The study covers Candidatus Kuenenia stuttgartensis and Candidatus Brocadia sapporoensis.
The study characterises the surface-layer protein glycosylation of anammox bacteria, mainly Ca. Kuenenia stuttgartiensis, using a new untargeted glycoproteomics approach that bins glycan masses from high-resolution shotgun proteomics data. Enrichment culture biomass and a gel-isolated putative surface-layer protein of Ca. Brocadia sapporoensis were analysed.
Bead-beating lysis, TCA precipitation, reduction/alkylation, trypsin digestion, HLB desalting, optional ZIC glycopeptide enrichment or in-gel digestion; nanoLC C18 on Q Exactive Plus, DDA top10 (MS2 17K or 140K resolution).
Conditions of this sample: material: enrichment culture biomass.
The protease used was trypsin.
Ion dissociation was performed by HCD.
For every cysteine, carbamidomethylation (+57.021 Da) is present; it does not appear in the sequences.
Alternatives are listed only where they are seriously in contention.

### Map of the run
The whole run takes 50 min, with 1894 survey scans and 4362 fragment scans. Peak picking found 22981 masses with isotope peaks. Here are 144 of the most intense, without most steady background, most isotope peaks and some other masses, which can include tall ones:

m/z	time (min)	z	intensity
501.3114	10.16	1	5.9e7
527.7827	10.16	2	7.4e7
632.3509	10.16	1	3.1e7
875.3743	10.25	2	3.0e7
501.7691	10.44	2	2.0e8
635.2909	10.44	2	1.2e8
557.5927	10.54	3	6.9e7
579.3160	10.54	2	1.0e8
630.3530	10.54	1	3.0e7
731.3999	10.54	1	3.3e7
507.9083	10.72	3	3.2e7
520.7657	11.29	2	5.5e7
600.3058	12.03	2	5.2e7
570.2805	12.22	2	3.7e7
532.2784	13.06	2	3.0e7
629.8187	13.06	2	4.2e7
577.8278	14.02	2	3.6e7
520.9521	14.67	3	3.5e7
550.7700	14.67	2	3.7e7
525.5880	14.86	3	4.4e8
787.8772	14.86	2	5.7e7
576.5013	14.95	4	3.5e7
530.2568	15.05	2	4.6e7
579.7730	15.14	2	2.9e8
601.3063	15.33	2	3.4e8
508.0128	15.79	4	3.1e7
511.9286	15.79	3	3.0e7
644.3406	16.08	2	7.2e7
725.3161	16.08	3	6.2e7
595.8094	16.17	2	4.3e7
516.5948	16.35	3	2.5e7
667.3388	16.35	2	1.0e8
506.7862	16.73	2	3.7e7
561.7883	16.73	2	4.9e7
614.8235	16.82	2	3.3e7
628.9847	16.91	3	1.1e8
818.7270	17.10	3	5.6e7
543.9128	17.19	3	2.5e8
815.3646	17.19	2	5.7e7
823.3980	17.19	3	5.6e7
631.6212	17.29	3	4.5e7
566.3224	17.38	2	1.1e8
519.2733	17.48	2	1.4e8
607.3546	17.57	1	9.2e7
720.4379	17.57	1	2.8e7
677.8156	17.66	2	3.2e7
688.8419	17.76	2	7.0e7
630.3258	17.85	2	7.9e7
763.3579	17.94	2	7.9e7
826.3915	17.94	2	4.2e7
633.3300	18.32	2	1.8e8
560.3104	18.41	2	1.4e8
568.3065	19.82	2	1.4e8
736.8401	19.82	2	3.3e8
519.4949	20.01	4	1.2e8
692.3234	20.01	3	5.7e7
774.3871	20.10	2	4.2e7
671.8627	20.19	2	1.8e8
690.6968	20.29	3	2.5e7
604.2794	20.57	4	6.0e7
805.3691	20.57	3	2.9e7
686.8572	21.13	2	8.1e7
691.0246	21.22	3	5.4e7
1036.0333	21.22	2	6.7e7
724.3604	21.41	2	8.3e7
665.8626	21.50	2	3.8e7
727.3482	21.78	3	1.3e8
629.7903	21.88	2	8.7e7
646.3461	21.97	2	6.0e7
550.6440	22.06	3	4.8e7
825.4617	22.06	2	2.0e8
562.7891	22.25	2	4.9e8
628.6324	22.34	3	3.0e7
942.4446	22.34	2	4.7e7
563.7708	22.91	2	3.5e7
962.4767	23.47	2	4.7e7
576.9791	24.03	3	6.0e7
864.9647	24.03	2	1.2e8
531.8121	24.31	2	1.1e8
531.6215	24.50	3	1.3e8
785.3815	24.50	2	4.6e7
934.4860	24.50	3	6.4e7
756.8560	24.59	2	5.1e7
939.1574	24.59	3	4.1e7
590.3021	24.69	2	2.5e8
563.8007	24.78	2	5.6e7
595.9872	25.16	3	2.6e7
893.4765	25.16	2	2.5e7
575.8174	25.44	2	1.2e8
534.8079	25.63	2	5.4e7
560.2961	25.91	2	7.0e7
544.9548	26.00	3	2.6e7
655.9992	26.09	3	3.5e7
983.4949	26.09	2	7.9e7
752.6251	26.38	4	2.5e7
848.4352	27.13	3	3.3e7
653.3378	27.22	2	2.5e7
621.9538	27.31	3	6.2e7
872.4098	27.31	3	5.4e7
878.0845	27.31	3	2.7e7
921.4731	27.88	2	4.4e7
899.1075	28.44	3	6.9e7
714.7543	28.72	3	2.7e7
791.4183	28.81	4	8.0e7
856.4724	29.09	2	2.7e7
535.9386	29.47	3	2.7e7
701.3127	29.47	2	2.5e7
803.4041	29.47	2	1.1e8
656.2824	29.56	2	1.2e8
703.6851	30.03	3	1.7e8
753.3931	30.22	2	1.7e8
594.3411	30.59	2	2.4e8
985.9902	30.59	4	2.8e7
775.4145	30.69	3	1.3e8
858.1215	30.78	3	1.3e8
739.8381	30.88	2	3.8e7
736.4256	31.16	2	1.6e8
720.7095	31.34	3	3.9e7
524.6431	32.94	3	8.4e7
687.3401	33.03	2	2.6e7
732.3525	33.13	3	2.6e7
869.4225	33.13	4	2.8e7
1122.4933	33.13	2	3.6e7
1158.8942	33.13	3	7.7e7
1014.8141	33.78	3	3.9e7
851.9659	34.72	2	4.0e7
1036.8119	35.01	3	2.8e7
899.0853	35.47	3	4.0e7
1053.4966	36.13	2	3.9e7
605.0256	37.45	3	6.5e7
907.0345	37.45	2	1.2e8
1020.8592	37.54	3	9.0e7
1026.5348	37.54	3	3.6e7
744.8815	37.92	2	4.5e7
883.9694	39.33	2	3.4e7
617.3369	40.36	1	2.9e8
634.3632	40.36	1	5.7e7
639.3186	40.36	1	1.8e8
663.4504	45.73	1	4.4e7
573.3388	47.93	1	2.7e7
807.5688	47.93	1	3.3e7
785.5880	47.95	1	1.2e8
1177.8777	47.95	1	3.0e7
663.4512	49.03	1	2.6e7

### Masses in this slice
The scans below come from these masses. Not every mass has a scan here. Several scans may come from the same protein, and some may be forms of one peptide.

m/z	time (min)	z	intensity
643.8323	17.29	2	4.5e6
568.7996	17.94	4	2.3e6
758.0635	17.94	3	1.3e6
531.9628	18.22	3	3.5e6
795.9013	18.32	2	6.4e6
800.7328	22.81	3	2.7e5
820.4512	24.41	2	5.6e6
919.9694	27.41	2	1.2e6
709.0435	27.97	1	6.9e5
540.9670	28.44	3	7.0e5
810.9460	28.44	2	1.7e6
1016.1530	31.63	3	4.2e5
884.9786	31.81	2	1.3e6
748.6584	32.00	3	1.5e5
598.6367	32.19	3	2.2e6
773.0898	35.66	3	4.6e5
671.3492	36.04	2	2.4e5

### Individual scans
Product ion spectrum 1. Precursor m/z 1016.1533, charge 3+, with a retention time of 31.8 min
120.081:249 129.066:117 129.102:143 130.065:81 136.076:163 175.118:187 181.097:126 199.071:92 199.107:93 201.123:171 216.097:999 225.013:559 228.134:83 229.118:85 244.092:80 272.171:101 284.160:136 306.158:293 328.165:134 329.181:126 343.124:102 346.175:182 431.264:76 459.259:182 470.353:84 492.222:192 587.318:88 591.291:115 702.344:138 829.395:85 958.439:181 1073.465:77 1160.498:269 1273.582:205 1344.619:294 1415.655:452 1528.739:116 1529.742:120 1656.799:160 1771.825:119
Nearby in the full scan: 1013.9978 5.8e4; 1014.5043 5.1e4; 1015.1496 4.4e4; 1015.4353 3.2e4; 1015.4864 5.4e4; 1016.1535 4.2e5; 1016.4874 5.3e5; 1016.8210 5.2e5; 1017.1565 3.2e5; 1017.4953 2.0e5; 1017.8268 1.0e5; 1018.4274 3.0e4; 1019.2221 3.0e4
Top hit: TNIDSGTPTFIQDGAIAALSDETHVGEMR
How sure: 0.99
Protein: LL-diaminopimelate aminotransferase (dapC, Q1Q3U7, Kuenenia stuttgartiensis)
Peaks accounted for:
120.081 249 imm(F)
129.066 117 internal GA
129.102 143 ?
130.065 81 ?
136.076 163 ?
175.118 187 y1
181.097 126 internal TP-H2O
199.071 92 b2-NH3
199.107 93 internal TP
201.123 171 internal LS
216.097 999 b2
225.013 559 ?
228.134 83 internal NI
229.118 85 internal ID
244.092 80 internal QD
272.171 101 ?
284.160 136 ?
306.158 293 y2
328.165 134 internal PTF-H2O
329.181 126 b3
343.124 102 ?
346.175 182 internal PTF
431.264 76 ?
459.259 182 internal PTFI
470.353 84 ?
492.222 192 y4
587.318 88 internal PTFIQ
591.291 115 y5
702.344 138 internal PTFIQD
829.395 85 y7
958.439 181 y8
1073.465 77 y9
1160.498 269 y10
1273.582 205 y11
1344.619 294 y12
1415.655 452 y13
1528.739 116 y14
1529.742 120 y14 isotope
1656.799 160 y16
1771.825 119 y17

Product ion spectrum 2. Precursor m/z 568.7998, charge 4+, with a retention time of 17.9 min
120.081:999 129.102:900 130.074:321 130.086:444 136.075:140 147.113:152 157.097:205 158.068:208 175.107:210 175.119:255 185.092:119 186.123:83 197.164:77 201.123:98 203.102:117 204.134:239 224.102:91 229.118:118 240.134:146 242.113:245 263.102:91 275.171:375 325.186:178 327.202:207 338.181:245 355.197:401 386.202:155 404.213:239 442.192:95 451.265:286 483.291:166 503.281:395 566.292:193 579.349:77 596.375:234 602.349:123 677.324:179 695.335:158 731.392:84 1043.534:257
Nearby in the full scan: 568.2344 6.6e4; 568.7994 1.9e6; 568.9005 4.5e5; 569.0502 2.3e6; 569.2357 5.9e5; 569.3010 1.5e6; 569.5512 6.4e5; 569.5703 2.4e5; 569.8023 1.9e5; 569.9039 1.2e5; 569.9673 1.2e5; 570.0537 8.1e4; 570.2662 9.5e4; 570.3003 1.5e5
Top hit: KLPSGIFDNEKPSQEVVEAGK
How sure: 0.99
Protein: Hypothetical (Tetraheme) protein (KSMBR1_1463, Q1PZE9, Kuenenia stuttgartiensis)
Peaks accounted for:
120.081 999 imm(F)
129.102 900 y1-H2O
130.074 321 ?
130.086 444 y1-NH3
136.075 140 ?
147.113 152 y1
157.097 205 internal PS-CO
158.068 208 ?
175.107 210 ?
175.119 255 ?
185.092 119 internal PS
186.123 83 y2-H2O
197.164 77 ?
201.123 98 internal EV-CO
203.102 117 ?
204.134 239 y2
224.102 91 internal PSG-H2O
229.118 118 internal EV
240.134 146 ?
242.113 245 internal PSG
263.102 91 internal FD
275.171 375 y3
325.186 178 ?
327.202 207 ?
338.181 245 ?
355.197 401 internal EKP
386.202 155 y4-H2O
404.213 239 y4
442.192 95 internal PSQE
451.265 286 ?
483.291 166 b5
503.281 395 y5
566.292 193 ?
579.349 77 b6-NH3
596.375 234 b6
602.349 123 y6
677.324 179 ?
695.335 158 ?
731.392 84 y7
1043.534 257 y10

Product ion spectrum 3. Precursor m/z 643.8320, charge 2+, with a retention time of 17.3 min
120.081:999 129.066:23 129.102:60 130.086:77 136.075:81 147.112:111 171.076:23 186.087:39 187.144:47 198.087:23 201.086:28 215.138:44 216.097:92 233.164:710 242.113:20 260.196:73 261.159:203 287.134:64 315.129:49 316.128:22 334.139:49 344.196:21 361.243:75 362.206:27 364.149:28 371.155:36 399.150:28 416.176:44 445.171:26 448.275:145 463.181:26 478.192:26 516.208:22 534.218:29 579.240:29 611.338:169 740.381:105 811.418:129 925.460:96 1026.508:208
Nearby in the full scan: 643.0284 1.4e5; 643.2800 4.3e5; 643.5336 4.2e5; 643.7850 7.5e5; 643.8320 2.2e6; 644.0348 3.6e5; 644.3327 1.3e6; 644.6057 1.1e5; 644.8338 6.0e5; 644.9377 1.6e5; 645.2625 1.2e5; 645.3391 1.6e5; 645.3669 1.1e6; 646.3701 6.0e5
Top hit: FLTNAEYSTIK
How sure: 0.99
Protein: Hypothetical (Tetraheme) protein (KSMBR1_1463, Q1PZE9, Kuenenia stuttgartiensis)
Peaks accounted for:
120.081 999 imm(F)
129.066 23 ?
129.102 60 y1-H2O
130.086 77 y1-NH3
136.075 81 imm(Y)
147.112 111 y1
171.076 23 ?
186.087 39 internal NA
187.144 47 internal LT-CO
198.087 23 internal TN-H2O
201.086 28 internal AE
215.138 44 internal LT
216.097 92 internal TN
233.164 710 a2
242.113 20 ?
260.196 73 y2
261.159 203 b2
287.134 64 internal TNA
315.129 49 internal NAE
316.128 22 ?
334.139 49 ?
344.196 21 b3-H2O
361.243 75 y3
362.206 27 b3
364.149 28 internal AEY
371.155 36 ?
399.150 28 ?
416.176 44 internal TNAE
445.171 26 ?
448.275 145 y4
463.181 26 ?
478.192 26 internal NAEY
516.208 22 ?
534.218 29 ?
579.240 29 ?
611.338 169 y5
740.381 105 y6
811.418 129 y7
925.460 96 y8
1026.508 208 y9

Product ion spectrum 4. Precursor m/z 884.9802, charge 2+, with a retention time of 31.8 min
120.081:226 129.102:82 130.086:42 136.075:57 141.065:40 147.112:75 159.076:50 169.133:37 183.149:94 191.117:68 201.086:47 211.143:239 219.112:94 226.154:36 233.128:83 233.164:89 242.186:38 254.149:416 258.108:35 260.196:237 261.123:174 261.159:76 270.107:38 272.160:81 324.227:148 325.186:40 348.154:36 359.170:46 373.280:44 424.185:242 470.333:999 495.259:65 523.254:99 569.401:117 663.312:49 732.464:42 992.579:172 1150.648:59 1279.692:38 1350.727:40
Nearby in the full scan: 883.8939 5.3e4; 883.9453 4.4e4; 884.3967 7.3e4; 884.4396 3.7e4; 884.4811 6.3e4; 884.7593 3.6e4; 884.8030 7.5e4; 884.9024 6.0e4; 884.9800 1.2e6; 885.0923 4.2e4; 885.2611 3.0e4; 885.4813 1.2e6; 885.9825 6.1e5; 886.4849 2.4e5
Top hit: GTLFAEGTPYYVPLLK
How sure: 0.99
Protein: LL-diaminopimelate aminotransferase (dapC, Q1Q3U7, Kuenenia stuttgartiensis)
Peaks accounted for:
120.081 226 imm(F)
129.102 82 y1-H2O
130.086 42 y1-NH3
136.075 57 imm(Y)
141.065 40 b2-H2O
147.112 75 y1
159.076 50 b2
169.133 37 ?
183.149 94 internal PL-CO
191.117 68 internal FA-CO
201.086 47 internal AE
211.143 239 internal PL
219.112 94 internal FA
226.154 36 ?
233.128 83 internal PY-CO
233.164 89 internal LF-CO
242.186 38 y2-H2O
254.149 416 b3-H2O
258.108 35 internal AEG
260.196 237 y2
261.123 174 internal PY
261.159 76 internal LF
270.107 38 ?
272.160 81 b3
324.227 148 internal PLL
325.186 40 ?
348.154 36 internal FAE
359.170 46 ?
373.280 44 y3
424.185 242 internal PYY
470.333 999 y4
495.259 65 ?
523.254 99 internal PYYV
569.401 117 y5
663.312 49 ?
732.464 42 y6
992.579 172 y8
1150.648 59 y10
1279.692 38 y11
1350.727 40 y12

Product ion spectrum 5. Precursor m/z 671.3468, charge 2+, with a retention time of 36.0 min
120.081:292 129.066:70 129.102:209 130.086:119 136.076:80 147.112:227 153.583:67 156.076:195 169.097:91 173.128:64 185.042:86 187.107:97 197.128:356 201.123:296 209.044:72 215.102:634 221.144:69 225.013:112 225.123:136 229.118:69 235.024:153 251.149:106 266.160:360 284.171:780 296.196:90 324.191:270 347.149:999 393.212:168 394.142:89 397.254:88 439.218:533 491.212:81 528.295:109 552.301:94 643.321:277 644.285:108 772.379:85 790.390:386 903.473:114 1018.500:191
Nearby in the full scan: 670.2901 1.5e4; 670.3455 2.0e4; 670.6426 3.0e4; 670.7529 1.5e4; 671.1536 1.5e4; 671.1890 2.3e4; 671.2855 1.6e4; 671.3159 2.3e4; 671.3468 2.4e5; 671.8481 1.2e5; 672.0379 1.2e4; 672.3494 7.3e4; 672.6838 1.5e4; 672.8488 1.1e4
Top hit: (-17.03)-QIVDLFDMIHK
How sure: 0.99
Protein: Citrate (Re)-synthase (cimA, A0A2C9CFY0, Kuenenia stuttgartiensis)
Peaks accounted for:
120.081 292 imm(F)
129.066 70 ?
129.102 209 y1-H2O
130.086 119 y1-NH3
136.076 80 ?
147.112 227 y1
153.583 67 ?
156.076 195 ?
169.097 91 ?
173.128 64 ?
185.042 86 ?
187.107 97 internal VD-CO
197.128 356 a2
201.123 296 internal DL-CO
209.044 72 ?
215.102 634 internal VD
221.144 69 ?
225.013 112 ?
225.123 136 b2
229.118 69 internal DL
235.024 153 ?
251.149 106 internal IH
266.160 360 y2-H2O
284.171 780 y2
296.196 90 a3
324.191 270 b3
347.149 999 ?
393.212 168 ?
394.142 89 internal FDM
397.254 88 y3
439.218 533 b4
491.212 81 internal DLFD
528.295 109 y4
552.301 94 b5
643.321 277 y5
644.285 108 ?
772.379 85 y6-H2O
790.390 386 y6
903.473 114 y7
1018.500 191 y8

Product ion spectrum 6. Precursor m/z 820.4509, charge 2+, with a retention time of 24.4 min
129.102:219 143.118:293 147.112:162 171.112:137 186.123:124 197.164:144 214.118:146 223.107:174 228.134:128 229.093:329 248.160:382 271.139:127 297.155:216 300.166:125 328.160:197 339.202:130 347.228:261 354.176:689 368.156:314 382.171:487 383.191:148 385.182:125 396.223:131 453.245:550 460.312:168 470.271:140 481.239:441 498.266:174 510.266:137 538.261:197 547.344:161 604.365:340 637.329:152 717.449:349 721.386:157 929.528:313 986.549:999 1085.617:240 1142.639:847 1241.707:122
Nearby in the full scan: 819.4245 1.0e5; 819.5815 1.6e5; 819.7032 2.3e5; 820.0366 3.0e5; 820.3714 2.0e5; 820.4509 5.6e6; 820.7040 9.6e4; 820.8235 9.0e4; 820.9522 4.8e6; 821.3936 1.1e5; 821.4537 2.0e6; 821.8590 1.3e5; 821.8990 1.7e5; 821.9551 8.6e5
Top hit: GLGGNVGVGPDLGSIVTK
How sure: 0.99
Protein: Hypothetical (Tetraheme) protein (KSMBR1_1463, Q1PZE9, Kuenenia stuttgartiensis)
Peaks accounted for:
129.102 219 y1-H2O
143.118 293 a2
147.112 162 y1
171.112 137 b2
186.123 124 internal NV-CO
197.164 144 ?
214.118 146 internal NV
223.107 174 ?
228.134 128 b3
229.093 329 internal GGN
248.160 382 y2
271.139 127 internal GNV
297.155 216 ?
300.166 125 ?
328.160 197 internal GGNV
339.202 130 ?
347.228 261 y3
354.176 689 ?
368.156 314 ?
382.171 487 b5-NH3
383.191 148 internal GPDL
385.182 125 ?
396.223 131 ?
453.245 550 ?
460.312 168 y4
470.271 140 a6
481.239 441 b6-NH3
498.266 174 b6
510.266 137 ?
538.261 197 b7-NH3
547.344 161 y5
604.365 340 y6
637.329 152 b8-NH3
717.449 349 y7
721.386 157 ?
929.528 313 y9
986.549 999 y10
1085.617 240 y11
1142.639 847 y12
1241.707 122 y13

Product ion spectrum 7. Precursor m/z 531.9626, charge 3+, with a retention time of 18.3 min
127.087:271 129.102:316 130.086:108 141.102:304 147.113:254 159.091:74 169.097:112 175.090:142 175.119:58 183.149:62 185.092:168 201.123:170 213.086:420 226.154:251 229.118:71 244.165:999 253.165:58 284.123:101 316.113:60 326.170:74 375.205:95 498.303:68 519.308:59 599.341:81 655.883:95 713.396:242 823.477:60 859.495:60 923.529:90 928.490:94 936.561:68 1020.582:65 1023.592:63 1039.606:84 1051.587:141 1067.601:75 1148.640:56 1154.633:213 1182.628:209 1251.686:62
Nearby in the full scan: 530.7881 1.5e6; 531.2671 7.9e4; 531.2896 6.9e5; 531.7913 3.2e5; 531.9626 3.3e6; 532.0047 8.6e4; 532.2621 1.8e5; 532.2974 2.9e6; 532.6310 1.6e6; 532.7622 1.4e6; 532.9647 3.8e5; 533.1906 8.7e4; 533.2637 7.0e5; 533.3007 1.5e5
Top hit: APDIIRPLSQQMPK
How sure: 0.99
Protein: Hypothetical (Tetraheme) protein (KSMBR1_1463, Q1PZE9, Kuenenia stuttgartiensis)
Peaks accounted for:
127.087 271 ?
129.102 316 y1-H2O
130.086 108 y1-NH3
141.102 304 a2
147.113 254 y1
159.091 74 ?
169.097 112 b2
175.090 142 ?
175.119 58 ?
183.149 62 ?
185.092 168 internal PD-CO
201.123 170 internal LS
213.086 420 internal PD
226.154 251 y2-H2O
229.118 71 internal DI
244.165 999 y2
253.165 58 ?
284.123 101 b3
316.113 60 ?
326.170 74 internal PDI
375.205 95 y3
498.303 68 internal DIIR
519.308 59 ?
599.341 81 y10^2
655.883 95 y11^2
713.396 242 y12^2
823.477 60 ?
859.495 60 b8-NH3
923.529 90 ?
928.490 94 y8
936.561 68 ?
1020.582 65 ?
1023.592 63 ?
1039.606 84 ?
1051.587 141 ?
1067.601 75 ?
1148.640 56 ?
1154.633 213 ?
1182.628 209 ?
1251.686 62 ?

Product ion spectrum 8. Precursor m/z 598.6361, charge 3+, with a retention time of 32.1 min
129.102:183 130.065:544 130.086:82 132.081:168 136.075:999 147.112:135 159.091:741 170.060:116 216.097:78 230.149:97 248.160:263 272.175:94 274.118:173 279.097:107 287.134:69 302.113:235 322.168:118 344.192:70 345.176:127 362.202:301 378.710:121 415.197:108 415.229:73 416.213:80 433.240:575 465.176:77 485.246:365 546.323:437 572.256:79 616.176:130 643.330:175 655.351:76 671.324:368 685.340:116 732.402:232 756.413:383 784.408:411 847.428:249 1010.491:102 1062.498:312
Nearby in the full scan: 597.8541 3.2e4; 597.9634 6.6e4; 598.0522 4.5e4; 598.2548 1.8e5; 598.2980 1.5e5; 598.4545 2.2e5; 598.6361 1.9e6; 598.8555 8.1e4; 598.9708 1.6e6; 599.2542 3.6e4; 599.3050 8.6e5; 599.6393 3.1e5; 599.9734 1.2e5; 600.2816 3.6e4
Top hit: VNRDWLYDWLANTK
How sure: 0.99
Protein: Hypothetical (Tetraheme) protein (KSMBR1_1463, Q1PZE9, Kuenenia stuttgartiensis)
Peaks accounted for:
129.102 183 y1-H2O
130.065 544 ?
130.086 82 y1-NH3
132.081 168 ?
136.075 999 imm(Y)
147.112 135 y1
159.091 741 imm(W)
170.060 116 ?
216.097 78 internal NT
230.149 97 y2-H2O
248.160 263 y2
272.175 94 ?
274.118 173 internal DW-CO
279.097 107 internal YD
287.134 69 internal ANT
302.113 235 internal DW
322.168 118 ?
344.192 70 y3-H2O
345.176 127 y3-NH3
362.202 301 y3
378.710 121 ?
415.197 108 internal DWL
415.229 73 y4-H2O
416.213 80 y4-NH3
433.240 575 y4
465.176 77 internal YDW
485.246 365 b4
546.323 437 y5
572.256 79 internal NRDW
616.176 130 ?
643.330 175 a5
655.351 76 ?
671.324 368 b5
685.340 116 ?
732.402 232 y6
756.413 383 a6
784.408 411 b6
847.428 249 y7
1010.491 102 y8
1062.498 312 b8

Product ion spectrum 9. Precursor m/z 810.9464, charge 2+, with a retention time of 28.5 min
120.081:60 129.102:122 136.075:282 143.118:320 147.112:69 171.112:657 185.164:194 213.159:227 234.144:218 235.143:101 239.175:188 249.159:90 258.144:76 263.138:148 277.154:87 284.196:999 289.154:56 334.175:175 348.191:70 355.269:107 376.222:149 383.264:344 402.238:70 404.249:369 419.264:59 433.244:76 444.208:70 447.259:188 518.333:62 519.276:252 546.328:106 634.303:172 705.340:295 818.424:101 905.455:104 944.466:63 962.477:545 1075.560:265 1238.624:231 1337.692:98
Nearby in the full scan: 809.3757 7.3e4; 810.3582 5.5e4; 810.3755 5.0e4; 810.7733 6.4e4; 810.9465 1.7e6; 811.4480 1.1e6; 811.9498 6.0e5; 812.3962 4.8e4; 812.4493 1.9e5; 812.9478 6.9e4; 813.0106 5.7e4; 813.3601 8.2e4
Top hit: AVIVYLGSIADDGLSK
How sure: 0.99
Protein: Hypothetical (Tetraheme) protein (KSMBR1_1463, Q1PZE9, Kuenenia stuttgartiensis)
Peaks accounted for:
120.081 60 ?
129.102 122 y1-H2O
136.075 282 imm(Y)
143.118 320 a2
147.112 69 y1
171.112 657 b2
185.164 194 internal VI-CO
213.159 227 internal VI
234.144 218 y2
235.143 101 internal VY-CO
239.175 188 ?
249.159 90 internal YL-CO
258.144 76 internal LGS
263.138 148 internal VY
277.154 87 internal YL
284.196 999 b3
289.154 56 ?
334.175 175 internal YLG
348.191 70 ?
355.269 107 a4
376.222 149 internal IVY
383.264 344 b4
402.238 70 ?
404.249 369 y4
419.264 59 ?
433.244 76 internal VYLG
444.208 70 ?
447.259 188 ?
518.333 62 a5
519.276 252 y5
546.328 106 b5
634.303 172 y6
705.340 295 y7
818.424 101 y8
905.455 104 y9
944.466 63 y10-H2O
962.477 545 y10
1075.560 265 y11
1238.624 231 y12
1337.692 98 y13

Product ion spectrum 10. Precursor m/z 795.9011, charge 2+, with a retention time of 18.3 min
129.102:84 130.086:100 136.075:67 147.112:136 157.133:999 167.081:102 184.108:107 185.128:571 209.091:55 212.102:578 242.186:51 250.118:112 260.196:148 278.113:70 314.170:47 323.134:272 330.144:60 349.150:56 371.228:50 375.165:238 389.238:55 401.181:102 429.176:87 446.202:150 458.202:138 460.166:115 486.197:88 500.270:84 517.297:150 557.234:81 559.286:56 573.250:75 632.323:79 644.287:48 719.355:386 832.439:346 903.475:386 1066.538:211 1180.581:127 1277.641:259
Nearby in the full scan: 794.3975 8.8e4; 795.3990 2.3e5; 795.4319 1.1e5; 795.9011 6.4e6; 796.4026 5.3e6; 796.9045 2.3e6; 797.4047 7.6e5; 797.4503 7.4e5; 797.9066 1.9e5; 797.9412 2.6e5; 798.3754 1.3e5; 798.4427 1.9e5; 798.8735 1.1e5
Top hit: AIEPNYALSDQEIK
How sure: 0.99
Protein: Hypothetical (Tetraheme) protein (KSMBR1_1463, Q1PZE9, Kuenenia stuttgartiensis)
Peaks accounted for:
129.102 84 y1-H2O
130.086 100 y1-NH3
136.075 67 imm(Y)
147.112 136 y1
157.133 999 a2
167.081 102 ?
184.108 107 internal PN-CO
185.128 571 b2
209.091 55 ?
212.102 578 internal PN
242.186 51 y2-H2O
250.118 112 internal NY-CO
260.196 148 y2
278.113 70 internal NY
314.170 47 b3
323.134 272 ?
330.144 60 ?
349.150 56 internal NYA
371.228 50 y3-H2O
375.165 238 internal PNY
389.238 55 y3
401.181 102 ?
429.176 87 ?
446.202 150 internal PNYA
458.202 138 ?
460.166 115 internal SDQE
486.197 88 ?
500.270 84 y4-NH3
517.297 150 y4
557.234 81 ?
559.286 56 internal PNYAL
573.250 75 ?
632.323 79 y5
644.287 48 ?
719.355 386 y6
832.439 346 y7
903.475 386 y8
1066.538 211 y9
1180.581 127 y10
1277.641 259 y11

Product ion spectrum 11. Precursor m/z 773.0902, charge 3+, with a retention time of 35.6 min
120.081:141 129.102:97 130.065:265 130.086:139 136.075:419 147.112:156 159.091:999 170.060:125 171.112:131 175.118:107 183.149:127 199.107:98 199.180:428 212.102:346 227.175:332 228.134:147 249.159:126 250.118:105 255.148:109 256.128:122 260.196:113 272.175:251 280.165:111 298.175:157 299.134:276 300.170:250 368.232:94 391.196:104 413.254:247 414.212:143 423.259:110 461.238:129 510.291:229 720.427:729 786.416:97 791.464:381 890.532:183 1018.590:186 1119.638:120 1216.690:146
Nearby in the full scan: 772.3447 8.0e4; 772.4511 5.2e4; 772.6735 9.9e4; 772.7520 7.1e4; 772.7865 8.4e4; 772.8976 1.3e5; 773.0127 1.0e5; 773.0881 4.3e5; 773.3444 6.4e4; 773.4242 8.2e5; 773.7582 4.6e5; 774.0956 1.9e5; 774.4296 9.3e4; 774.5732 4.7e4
Top hit: ILWLNYPNSPTGAVAPLSYLK
How sure: 0.99
Protein: LL-diaminopimelate aminotransferase (dapC, Q1Q3U7, Kuenenia stuttgartiensis)
Peaks accounted for:
120.081 141 ?
129.102 97 y1-H2O
130.065 265 ?
130.086 139 y1-NH3
136.075 419 imm(Y)
147.112 156 y1
159.091 999 imm(W)
170.060 125 ?
171.112 131 internal AV
175.118 107 ?
183.149 127 ?
199.107 98 internal PT
199.180 428 a2
212.102 346 internal PN
227.175 332 b2
228.134 147 internal LN
249.159 126 ?
250.118 105 ?
255.148 109 ?
256.128 122 internal PTG
260.196 113 y2
272.175 251 internal LW-CO
280.165 111 internal PLS-H2O
298.175 157 internal PLS
299.134 276 internal PNS
300.170 250 internal LW
368.232 94 ?
391.196 104 internal LNY
413.254 247 b3
414.212 143 internal WLN
423.259 110 y3
461.238 129 internal PLSY
510.291 229 y4
720.427 729 y6
786.416 97 b6-NH3
791.464 381 y7
890.532 183 y8
1018.590 186 y10
1119.638 120 y11
1216.690 146 y12

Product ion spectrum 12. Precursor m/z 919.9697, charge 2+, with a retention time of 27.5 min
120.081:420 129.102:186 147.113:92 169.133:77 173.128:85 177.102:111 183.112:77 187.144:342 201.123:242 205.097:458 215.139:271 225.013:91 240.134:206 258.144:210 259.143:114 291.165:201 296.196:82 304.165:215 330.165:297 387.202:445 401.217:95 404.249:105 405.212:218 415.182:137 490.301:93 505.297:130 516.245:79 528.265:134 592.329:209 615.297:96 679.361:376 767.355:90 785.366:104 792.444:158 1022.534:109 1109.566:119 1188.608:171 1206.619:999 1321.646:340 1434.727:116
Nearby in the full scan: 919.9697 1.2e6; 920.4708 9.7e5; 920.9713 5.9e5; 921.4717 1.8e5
Top hit: FGVTLDPSTEISSTIGSK
How sure: 0.99
Protein: LL-diaminopimelate aminotransferase (dapC, Q1Q3U7, Kuenenia stuttgartiensis)
Peaks accounted for:
120.081 420 imm(F)
129.102 186 y1-H2O
147.113 92 y1
169.133 77 ?
173.128 85 internal VT-CO
177.102 111 a2
183.112 77 internal VT-H2O
187.144 342 internal TL-CO
201.123 242 internal VT
205.097 458 b2
215.139 271 internal TL
225.013 91 ?
240.134 206 internal GVT-H2O
258.144 210 internal GVT
259.143 114 ?
291.165 201 y3
296.196 82 ?
304.165 215 b3
330.165 297 internal TLD
387.202 445 b4-H2O
401.217 95 ?
404.249 105 y4
405.212 218 b4
415.182 137 internal PSTE
490.301 93 ?
505.297 130 y5
516.245 79 ?
528.265 134 internal PSTEI
592.329 209 y6
615.297 96 internal PSTEIS
679.361 376 y7
767.355 90 ?
785.366 104 ?
792.444 158 y8
1022.534 109 y10
1109.566 119 y11
1188.608 171 y12-H2O
1206.619 999 y12
1321.646 340 y13
1434.727 116 y14

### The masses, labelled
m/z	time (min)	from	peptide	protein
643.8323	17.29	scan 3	FLTNAEYSTIK	Hypothetical (Tetraheme) protein (Q1PZE9)
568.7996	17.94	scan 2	KLPSGIFDNEKPSQEVVEAGK	Hypothetical (Tetraheme) protein (Q1PZE9)
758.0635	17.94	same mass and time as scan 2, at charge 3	KLPSGIFDNEKPSQEVVEAGK	Hypothetical (Tetraheme) protein (Q1PZE9)
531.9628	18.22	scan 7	APDIIRPLSQQMPK	Hypothetical (Tetraheme) protein (Q1PZE9)
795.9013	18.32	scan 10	AIEPNYALSDQEIK	Hypothetical (Tetraheme) protein (Q1PZE9)
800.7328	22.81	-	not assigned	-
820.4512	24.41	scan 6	GLGGNVGVGPDLGSIVTK	Hypothetical (Tetraheme) protein (Q1PZE9)
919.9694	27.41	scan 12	FGVTLDPSTEISSTIGSK	dapC
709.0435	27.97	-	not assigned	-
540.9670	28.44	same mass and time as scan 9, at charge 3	AVIVYLGSIADDGLSK	Hypothetical (Tetraheme) protein (Q1PZE9)
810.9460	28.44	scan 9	AVIVYLGSIADDGLSK	Hypothetical (Tetraheme) protein (Q1PZE9)
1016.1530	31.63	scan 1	TNIDSGTPTFIQDGAIAALSDETHVGEMR	dapC
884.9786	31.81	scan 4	GTLFAEGTPYYVPLLK	dapC
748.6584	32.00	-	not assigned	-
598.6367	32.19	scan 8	VNRDWLYDWLANTK	Hypothetical (Tetraheme) protein (Q1PZE9)
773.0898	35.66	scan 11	ILWLNYPNSPTGAVAPLSYLK	dapC
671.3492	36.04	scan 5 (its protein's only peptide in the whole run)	(-17.03)-QIVDLFDMIHK	cimA (rests on one peptide)

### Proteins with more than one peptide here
- Scans 1, 4, 11 and 12: 4 peptides of LL-diaminopimelate aminotransferase (dapC, Q1Q3U7, Kuenenia stuttgartiensis). These scans cover residues 87-104, 134-149, 170-190 and 264-292 of its 395 residues.
- Scans 2, 3, 6, 7, 8, 9 and 10: 7 peptides of Hypothetical (Tetraheme) protein (KSMBR1_1463, Q1PZE9, Kuenenia stuttgartiensis). These scans cover residues 115-130, 176-207, 265-275, 363-376, 399-419 and 471-484 of its 500 residues.